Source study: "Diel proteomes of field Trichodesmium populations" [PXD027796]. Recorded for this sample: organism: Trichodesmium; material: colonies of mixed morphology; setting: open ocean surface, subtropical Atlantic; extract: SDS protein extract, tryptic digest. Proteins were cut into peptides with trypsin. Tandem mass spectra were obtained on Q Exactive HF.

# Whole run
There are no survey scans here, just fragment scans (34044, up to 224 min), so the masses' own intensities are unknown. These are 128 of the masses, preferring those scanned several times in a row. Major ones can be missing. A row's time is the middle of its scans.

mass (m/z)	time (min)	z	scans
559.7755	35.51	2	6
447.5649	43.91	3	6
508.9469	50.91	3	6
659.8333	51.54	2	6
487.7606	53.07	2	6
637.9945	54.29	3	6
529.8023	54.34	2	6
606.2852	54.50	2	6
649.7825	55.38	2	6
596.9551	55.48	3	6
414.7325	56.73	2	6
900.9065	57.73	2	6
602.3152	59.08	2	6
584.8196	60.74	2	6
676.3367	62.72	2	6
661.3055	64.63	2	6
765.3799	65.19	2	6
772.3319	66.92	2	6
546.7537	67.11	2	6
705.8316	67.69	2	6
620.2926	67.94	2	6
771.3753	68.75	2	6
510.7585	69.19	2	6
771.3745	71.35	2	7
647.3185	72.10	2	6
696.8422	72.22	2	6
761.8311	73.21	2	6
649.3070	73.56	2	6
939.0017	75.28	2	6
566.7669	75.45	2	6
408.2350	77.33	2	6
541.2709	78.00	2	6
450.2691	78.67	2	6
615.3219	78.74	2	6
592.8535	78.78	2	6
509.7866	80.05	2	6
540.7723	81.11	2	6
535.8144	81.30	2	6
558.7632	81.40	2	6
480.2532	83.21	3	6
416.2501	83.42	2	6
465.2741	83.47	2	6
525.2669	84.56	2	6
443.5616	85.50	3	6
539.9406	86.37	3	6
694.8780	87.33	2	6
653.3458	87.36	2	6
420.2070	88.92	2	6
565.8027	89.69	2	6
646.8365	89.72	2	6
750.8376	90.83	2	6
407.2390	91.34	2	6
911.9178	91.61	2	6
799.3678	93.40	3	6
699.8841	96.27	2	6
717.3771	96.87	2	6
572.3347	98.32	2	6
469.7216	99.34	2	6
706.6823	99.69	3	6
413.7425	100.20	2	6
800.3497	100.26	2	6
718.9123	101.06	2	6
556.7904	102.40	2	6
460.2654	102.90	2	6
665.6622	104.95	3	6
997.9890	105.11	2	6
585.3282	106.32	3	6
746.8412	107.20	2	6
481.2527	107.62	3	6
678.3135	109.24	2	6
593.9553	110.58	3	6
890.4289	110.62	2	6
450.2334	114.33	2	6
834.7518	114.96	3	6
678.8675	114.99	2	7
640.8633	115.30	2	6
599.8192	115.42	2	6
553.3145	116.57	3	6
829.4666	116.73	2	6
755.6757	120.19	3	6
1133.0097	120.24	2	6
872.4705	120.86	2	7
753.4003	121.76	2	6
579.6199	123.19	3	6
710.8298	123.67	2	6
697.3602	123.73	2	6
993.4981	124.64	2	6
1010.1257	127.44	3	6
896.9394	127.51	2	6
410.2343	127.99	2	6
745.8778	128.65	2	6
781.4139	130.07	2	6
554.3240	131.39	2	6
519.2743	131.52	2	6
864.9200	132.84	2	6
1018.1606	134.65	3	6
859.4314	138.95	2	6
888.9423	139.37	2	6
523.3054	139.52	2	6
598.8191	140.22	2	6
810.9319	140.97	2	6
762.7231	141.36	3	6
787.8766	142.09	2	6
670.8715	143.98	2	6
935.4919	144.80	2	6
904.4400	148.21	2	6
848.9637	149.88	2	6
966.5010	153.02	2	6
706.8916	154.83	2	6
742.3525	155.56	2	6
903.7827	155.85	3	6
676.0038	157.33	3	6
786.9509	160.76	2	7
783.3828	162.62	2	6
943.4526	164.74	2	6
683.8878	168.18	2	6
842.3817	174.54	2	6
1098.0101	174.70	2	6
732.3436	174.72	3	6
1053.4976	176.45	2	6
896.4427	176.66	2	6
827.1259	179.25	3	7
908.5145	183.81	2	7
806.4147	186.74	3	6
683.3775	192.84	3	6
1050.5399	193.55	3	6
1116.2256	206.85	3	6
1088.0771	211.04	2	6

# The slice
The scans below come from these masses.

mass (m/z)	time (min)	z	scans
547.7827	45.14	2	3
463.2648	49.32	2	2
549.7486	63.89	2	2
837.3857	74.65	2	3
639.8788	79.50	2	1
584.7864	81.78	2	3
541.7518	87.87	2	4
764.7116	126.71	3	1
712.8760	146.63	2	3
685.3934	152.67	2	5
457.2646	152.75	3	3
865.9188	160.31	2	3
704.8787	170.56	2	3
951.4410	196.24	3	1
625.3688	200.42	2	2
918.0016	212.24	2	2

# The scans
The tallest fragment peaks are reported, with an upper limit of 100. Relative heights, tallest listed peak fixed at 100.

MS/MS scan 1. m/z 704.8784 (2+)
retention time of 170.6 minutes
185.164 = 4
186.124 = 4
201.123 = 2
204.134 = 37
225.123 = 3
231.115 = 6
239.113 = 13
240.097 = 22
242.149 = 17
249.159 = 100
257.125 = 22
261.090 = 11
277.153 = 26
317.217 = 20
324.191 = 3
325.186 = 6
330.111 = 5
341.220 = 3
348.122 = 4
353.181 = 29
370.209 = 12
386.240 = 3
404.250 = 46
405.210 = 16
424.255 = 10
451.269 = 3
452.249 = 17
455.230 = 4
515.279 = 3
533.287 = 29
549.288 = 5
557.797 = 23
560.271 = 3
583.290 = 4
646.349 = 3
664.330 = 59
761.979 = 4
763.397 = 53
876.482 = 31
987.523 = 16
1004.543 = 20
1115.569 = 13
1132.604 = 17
Explained peaks: 204.134 y2+ +GK | 317.217 y3+ +L | 404.250 y4+ +S | 533.287 y5+ +E | 664.330 y6+ +M | 763.397 y7+ +V | 876.482 y8+ +L | 1004.543 y9+ +Q | 1132.604 y10+ +Q | 277.153 b2+ +YL | 405.210 b3+ +Q | 646.349 b5+ +QL | 186.124 y2-H2O+ | 386.240 y4-H2O+ | 515.279 y5-H2O+ | 987.523 y9-NH3+ | 1115.569 y10-NH3+ | 557.797 y10-H2O++ | 249.159 a2+ | 201.123 int SL | 231.115 int VM | 242.149 int LQ | 257.125 int QQ | 261.090 int ME | 330.111 int MES-H2O | 348.122 int MES | 370.209 int LQQ
Match: YLQQLVMESLGK
P(correct): 0.99
Other candidates: none

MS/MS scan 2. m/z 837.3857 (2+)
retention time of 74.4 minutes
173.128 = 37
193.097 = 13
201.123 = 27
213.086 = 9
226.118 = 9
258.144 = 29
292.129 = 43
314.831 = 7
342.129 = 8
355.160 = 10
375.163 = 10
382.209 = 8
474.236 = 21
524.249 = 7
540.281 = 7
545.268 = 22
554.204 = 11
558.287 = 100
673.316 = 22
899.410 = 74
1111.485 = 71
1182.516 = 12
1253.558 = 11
Explained peaks: 558.287 y5+ | 673.316 y6+ +D | 899.410 y8+ +PE | 1111.485 y10+ +PD | 1182.516 y11+ +A | 1253.558 y12+ +A | 201.123 b2+ +TV | 258.144 b3+ +G | 540.281 y5-H2O+ | 474.236 b5-H2O+ | 545.268 b6-H2O+ | 173.128 a2+ | 213.086 int PD | 226.118 int PQ | 292.129 int GYA | 342.129 int DPE | 355.160 int PQE | 554.204 int PDPED
Match: TVGYAAPDPEDPQEGK
P(correct): 0.99
Other candidates: none

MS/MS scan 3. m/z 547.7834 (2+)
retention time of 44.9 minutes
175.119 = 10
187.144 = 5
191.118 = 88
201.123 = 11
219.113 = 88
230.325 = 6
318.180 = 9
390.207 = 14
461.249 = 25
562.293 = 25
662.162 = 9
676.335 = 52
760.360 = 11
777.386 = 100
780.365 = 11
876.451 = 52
Explained peaks: 175.119 y1+ +R | 390.207 y3+ +SQ | 461.249 y4+ +A | 562.293 y5+ +T | 676.335 y6+ +N | 777.386 y7+ +T | 876.451 y8+ +V | 219.113 b2+ +AF | 318.180 b3+ +V | 760.360 y7-NH3+ | 191.118 a2+ | 201.123 int VT
Match: AFVTNTASQR
P(correct): 0.99
Other candidates: none

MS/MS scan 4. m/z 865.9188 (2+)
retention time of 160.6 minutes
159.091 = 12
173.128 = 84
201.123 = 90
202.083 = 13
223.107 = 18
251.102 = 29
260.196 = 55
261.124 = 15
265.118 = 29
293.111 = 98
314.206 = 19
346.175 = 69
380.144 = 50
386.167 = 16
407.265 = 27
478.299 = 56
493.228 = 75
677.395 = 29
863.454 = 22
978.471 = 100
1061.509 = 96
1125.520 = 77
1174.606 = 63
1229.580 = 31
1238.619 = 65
Explained peaks: 260.196 y2+ +LK | 407.265 y3+ +F | 478.299 y4+ +A | 677.395 y6+ +AQ | 863.454 y8+ +DA | 978.471 y9+ +D | 1125.520 y10+ +M[+15.9949] | 1238.619 y11+ +I | 201.123 b2+ +LS | 493.228 b4+ +YE | 1174.606 y11-CH4SO+ | 346.175 b3-H2O+ | 173.128 a2+ | 223.107 int SY-CO | 251.102 int SY | 261.124 int IM[+15.9949] | 265.118 int YE-CO | 293.111 int YE | 380.144 int SYE | 386.167 int DAAQ
Match: LSYEIM[+15.9949]DDAAQAFLK
P(correct): 0.99
Other candidates: none

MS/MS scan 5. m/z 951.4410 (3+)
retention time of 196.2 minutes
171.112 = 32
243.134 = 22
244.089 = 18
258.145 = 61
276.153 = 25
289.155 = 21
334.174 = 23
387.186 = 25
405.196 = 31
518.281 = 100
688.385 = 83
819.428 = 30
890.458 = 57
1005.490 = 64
Explained peaks: 276.153 y2+ +EK | 405.196 y3+ +E | 518.281 y4+ +L | 688.385 y6+ +GI | 819.428 y7+ +M | 890.458 y8+ +A | 1005.490 y9+ +D | 171.112 b2+ +VA | 334.174 b3+ +Y | 258.145 y2-H2O+ | 387.186 y3-H2O+ | 243.134 int LE
Match: VAYFGTGDQIGYADNFQDAMGILEEK
P(correct): 0.90
Other candidates: none

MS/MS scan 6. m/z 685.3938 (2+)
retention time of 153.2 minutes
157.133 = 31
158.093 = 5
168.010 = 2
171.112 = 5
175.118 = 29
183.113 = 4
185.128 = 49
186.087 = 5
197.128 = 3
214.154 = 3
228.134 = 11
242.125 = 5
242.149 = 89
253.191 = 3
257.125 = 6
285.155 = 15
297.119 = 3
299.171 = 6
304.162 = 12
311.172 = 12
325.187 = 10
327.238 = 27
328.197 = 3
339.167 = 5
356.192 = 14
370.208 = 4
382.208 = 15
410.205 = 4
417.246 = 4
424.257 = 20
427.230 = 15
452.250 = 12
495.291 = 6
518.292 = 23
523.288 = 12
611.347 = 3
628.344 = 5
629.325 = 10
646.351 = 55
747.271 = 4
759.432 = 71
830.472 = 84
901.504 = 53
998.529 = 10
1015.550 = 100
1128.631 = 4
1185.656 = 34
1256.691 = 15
Explained peaks: 175.118 y1+ +R | 304.162 y2+ +E | 417.246 y3+ +I | 518.292 y4+ +T | 646.351 y5+ +Q | 759.432 y6+ +I | 830.472 y7+ +A | 901.504 y8+ +A | 1015.550 y9+ +N | 1128.631 y10+ +L | 1185.656 y11+ +G | 1256.691 y12+ +A | 185.128 b2+ +LA | 242.149 b3+ +G | 611.347 b7+ | 158.093 y1-NH3+ | 628.344 y5-H2O+ | 629.325 y5-NH3+ | 998.529 y9-NH3+ | 452.250 b5-NH3+ | 523.288 b6-NH3+ | 157.133 a2+ | 214.154 a3+ | 171.112 int GL | 186.087 int NA | 228.134 int LN | 257.125 int NAA | 285.155 int GLN | 299.171 int LNA | 356.192 int AGLN | 370.208 int LNAA
Match: LAGLNAAIQTIER
P(correct): 0.99
Other candidates: none

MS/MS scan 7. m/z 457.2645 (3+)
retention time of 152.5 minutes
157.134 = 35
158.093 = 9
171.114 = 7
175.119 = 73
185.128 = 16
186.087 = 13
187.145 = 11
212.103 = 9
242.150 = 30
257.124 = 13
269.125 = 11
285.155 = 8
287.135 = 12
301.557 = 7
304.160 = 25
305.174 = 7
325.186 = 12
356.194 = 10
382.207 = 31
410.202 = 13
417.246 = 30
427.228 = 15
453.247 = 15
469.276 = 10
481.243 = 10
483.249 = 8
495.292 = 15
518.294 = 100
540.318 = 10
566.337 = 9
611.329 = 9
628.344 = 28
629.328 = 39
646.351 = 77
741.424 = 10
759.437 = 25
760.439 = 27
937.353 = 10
Same neutral mass as scan 6, at another charge. The peaks in common include that scan's b2+, b3+, y1+, y2+, y3+, y4+, y5+ and y6+.
Explained peaks: 175.119 y1+ +R | 304.160 y2+ +E | 417.246 y3+ +I | 518.294 y4+ +T | 646.351 y5+ +Q | 759.437 y6+ +I | 185.128 b2+ +LA | 242.150 b3+ +G | 469.276 b5+ +LN | 540.318 b6+ +A | 158.093 y1-NH3+ | 287.135 y2-NH3+ | 628.344 y5-H2O+ | 629.328 y5-NH3+ | 741.424 y6-H2O+ | 157.134 a2+ | 171.114 int GL | 186.087 int NA | 257.124 int NAA | 285.155 int GLN | 356.194 int AGLN
Match: LAGLNAAIQTIER
P(correct): 0.99
Other candidates: none

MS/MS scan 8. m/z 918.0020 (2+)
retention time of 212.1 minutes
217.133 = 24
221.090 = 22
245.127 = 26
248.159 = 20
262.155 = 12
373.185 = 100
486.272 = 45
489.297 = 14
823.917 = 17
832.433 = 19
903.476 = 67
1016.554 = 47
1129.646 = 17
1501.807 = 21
Explained peaks: no assignments
Match: none found

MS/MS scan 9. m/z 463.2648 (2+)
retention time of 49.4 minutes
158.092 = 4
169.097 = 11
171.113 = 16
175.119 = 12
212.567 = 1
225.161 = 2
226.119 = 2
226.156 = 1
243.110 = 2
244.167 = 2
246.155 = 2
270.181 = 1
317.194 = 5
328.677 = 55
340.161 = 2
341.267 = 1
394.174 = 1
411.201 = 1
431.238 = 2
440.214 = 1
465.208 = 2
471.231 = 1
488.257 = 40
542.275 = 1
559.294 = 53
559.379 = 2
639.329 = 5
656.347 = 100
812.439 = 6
Explained peaks: 175.119 y1+ +R | 246.155 y2+ +A | 317.194 y3+ +A | 431.238 y4+ +N | 488.257 y5+ +G | 559.294 y6+ +A | 656.347 y7+ +P | 328.677 y7++ | 812.439 y9+ +GV | 171.113 b2+ +LG | 270.181 b3+ +V | 158.092 y1-NH3+ | 471.231 y5-NH3+ | 169.097 int PA | 226.119 int PAG | 243.110 int AGN | 340.161 int PAGN | 411.201 int PAGNA
Match: LGVPAGNAAR
P(correct): 0.99
Other candidates: none

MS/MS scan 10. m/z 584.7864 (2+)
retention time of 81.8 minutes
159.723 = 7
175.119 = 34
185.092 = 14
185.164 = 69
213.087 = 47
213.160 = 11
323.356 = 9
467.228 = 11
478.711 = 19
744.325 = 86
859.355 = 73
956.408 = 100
Explained peaks: 175.119 y1+ +R | 467.228 y3+ +YE | 744.325 y5+ +YN | 859.355 y6+ +D | 956.408 y7+ +P | 478.711 y7++ | 213.160 b2+ +VI | 185.164 a2+ | 185.092 int PD-CO | 213.087 int PD
Match: VIPDYNYER
P(correct): 0.99
Other candidates: none

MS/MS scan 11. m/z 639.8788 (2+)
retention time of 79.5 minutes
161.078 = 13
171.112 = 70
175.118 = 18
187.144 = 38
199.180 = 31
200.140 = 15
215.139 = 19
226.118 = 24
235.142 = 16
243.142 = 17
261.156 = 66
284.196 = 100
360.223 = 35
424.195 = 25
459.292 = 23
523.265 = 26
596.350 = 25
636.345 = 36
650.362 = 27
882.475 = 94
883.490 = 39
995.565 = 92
Explained peaks: 261.156 y2+ +NK | 360.223 y3+ +V | 459.292 y4+ +V | 596.350 y5+ +H | 882.475 y8+ +TNA | 995.565 y9+ +L | 171.112 b2+ +GI | 284.196 b3+ +I | 243.142 y2-H2O+ | 650.362 y6-NH3+ | 187.144 int LT-CO | 215.139 int LT | 424.195 int TNAH
Match: GIILTNAHVVNK
P(correct): 0.99
Other candidates: none

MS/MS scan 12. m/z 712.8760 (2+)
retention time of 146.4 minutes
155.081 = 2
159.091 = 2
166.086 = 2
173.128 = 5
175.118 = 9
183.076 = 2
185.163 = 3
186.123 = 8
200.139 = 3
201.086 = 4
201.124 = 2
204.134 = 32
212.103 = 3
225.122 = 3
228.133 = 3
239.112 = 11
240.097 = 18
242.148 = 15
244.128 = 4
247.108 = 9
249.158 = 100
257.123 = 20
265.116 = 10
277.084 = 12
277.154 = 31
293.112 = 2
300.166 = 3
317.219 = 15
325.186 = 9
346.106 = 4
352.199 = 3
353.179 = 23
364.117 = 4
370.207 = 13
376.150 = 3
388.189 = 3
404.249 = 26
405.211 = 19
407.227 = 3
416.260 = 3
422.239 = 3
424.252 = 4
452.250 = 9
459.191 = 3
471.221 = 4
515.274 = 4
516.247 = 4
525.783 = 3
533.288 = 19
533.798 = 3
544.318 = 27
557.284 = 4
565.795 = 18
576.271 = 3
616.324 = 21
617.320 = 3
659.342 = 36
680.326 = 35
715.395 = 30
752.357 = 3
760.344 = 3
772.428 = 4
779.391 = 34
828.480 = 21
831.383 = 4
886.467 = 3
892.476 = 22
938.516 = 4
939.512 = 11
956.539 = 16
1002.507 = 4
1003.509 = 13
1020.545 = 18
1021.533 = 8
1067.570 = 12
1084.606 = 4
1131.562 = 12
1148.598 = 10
Relative to scan 1, this peptide measures about 16.00 Da heavier. The peaks in common include scan 1's b2+, b3+, y2+, y3+, y4+ and y5+. Moved by the same mass: that scan's y6+ to 680.326, y7+ to 779.391, y9+ to 1020.545, y10+ to 1148.598.
Explained peaks: 204.134 y2+ +GK | 317.219 y3+ +L | 404.249 y4+ +S | 533.288 y5+ +E | 680.326 y6+ +M[+15.9949] | 779.391 y7+ +V | 1020.545 y9+ +QL | 1148.598 y10+ +Q | 277.154 b2+ +YL | 405.211 b3+ +Q | 892.476 b7+ | 186.123 y2-H2O+ | 515.274 y5-H2O+ | 616.324 y6-CH4SO+ | 715.395 y7-CH4SO+ | 828.480 y8-CH4SO+ | 956.539 y9-CH4SO+ | 1131.562 y10-NH3+ | 565.795 y10-H2O++ | 388.189 b3-NH3+ | 516.247 b4-NH3+ | 1003.509 b8-H2O+ | 249.158 a2+ | 173.128 int SL-CO | 201.124 int SL | 242.148 int LQ | 257.123 int QQ | 277.084 int M[+15.9949]E | 346.106 int M[+15.9949]ES-H2O | 364.117 int M[+15.9949]ES | 370.207 int LQQ | 376.150 int VM[+15.9949]E
Match: YLQQLVM[+15.9949]ESLGK
P(correct): 0.99
Other candidates: none

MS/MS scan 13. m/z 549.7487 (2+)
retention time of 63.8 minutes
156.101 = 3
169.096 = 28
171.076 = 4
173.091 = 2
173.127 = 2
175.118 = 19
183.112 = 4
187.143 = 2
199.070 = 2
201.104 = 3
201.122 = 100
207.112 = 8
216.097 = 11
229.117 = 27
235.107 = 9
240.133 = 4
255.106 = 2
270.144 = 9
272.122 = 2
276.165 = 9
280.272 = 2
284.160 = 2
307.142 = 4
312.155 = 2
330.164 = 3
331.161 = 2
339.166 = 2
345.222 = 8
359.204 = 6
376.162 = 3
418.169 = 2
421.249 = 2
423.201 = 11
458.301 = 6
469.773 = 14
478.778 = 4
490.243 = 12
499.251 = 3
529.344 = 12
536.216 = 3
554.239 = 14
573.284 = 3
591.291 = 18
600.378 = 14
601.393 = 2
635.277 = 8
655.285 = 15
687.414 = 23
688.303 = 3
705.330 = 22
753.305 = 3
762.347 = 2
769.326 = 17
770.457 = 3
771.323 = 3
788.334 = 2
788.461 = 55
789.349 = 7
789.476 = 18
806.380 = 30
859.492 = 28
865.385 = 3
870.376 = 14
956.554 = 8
Explained peaks: 175.118 y1+ +R | 276.165 y2+ +T | 423.201 y3+ +M[+15.9949] | 554.239 y4+ +M | 655.285 y5+ +T | 769.326 y6+ +N | 870.376 y7+ +T | 229.117 b2+ +DL | 330.164 b3+ +T | 359.204 y3-CH4SO+ | 490.243 y4-CH4SO+ | 591.291 y5-CH4SO+ | 705.330 y6-CH4SO+ | 376.162 y6-H2O++ | 806.380 y7-CH4SO+ | 312.155 b3-H2O+ | 201.122 a2+
Match: DLTNTMM[+15.9949]TR
P(correct): 0.95
Other candidates: none

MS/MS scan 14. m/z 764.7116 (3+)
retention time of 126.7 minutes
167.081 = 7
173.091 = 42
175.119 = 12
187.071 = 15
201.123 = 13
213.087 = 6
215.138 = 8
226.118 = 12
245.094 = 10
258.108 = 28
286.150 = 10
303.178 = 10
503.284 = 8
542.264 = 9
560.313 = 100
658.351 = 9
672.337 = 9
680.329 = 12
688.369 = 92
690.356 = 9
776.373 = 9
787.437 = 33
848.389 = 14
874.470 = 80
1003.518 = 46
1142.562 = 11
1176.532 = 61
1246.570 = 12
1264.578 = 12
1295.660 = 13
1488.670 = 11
Explained peaks: 175.119 y1+ +R | 303.178 y2+ +Q | 503.284 y4+ +SI | 560.313 y5+ +G | 688.369 y6+ +Q | 787.437 y7+ +V | 874.470 y8+ +S | 1003.518 y9+ +E | 187.071 b2+ +AD | 258.108 b3+ +A | 542.264 b6+ +AGR | 1176.532 b12+ | 286.150 y2-NH3+ | 1488.670 b15-NH3+ | 201.123 int SI
Match: ADAAGRFPSTSDLESVQGSIQR
P(correct): 0.99
Other candidates: none

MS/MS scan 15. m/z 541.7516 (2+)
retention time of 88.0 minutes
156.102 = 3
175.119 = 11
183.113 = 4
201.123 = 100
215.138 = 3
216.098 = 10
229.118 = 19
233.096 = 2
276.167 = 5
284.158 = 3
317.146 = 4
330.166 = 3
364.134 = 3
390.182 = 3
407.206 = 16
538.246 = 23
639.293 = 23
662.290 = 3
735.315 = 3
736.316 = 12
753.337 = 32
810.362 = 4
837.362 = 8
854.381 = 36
Against scan 13, this peptide measures about 15.99 Da lighter. Recurring here: scan 13's b2+, b3+, y1+ and y2+. Moved by the same mass: scan 13's y3+ to 407.206, y4+ to 538.246, y5+ to 639.293, y6+ to 753.337, y7+ to 854.381.
Explained peaks: 175.119 y1+ +R | 276.167 y2+ +T | 407.206 y3+ +M | 538.246 y4+ +M | 639.293 y5+ +T | 753.337 y6+ +N | 854.381 y7+ +T | 229.118 b2+ +DL | 330.166 b3+ +T | 390.182 y3-NH3+ | 736.316 y6-NH3+ | 837.362 y7-NH3+ | 201.123 a2+ | 215.138 int LT | 216.098 int TN | 233.096 int TM | 317.146 int TNT | 364.134 int TMM
Match: DLTNTMMTR
P(correct): 0.99
Other candidates: none

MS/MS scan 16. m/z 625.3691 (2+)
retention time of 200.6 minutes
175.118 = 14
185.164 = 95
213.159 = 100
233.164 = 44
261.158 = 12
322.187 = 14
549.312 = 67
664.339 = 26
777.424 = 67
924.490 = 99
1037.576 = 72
Explained peaks: 175.118 y1+ +R | 322.187 y2+ +F | 549.312 y4+ +NI | 664.339 y5+ +D | 777.424 y6+ +I | 924.490 y7+ +F | 1037.576 y8+ +L | 213.159 b2+ +VL | 185.164 a2+ | 233.164 int LF-CO | 261.158 int LF
Match: VLLFIDNIFR
P(correct): 0.99
Other candidates: none

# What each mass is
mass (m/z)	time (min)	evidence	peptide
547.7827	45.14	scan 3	AFVTNTASQR
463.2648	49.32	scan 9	LGVPAGNAAR
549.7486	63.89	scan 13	DLTNTMM[+15.9949]TR
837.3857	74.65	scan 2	TVGYAAPDPEDPQEGK
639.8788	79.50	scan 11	GIILTNAHVVNK
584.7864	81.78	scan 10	VIPDYNYER
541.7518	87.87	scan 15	DLTNTMMTR
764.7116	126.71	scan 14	ADAAGRFPSTSDLESVQGSIQR
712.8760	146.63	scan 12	YLQQLVM[+15.9949]ESLGK
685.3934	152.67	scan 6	LAGLNAAIQTIER
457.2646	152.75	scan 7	LAGLNAAIQTIER
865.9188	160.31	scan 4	LSYEIM[+15.9949]DDAAQAFLK
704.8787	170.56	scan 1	YLQQLVMESLGK
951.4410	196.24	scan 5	VAYFGTGDQIGYADNFQDAMGILEEK
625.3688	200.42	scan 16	VLLFIDNIFR
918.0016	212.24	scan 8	unknown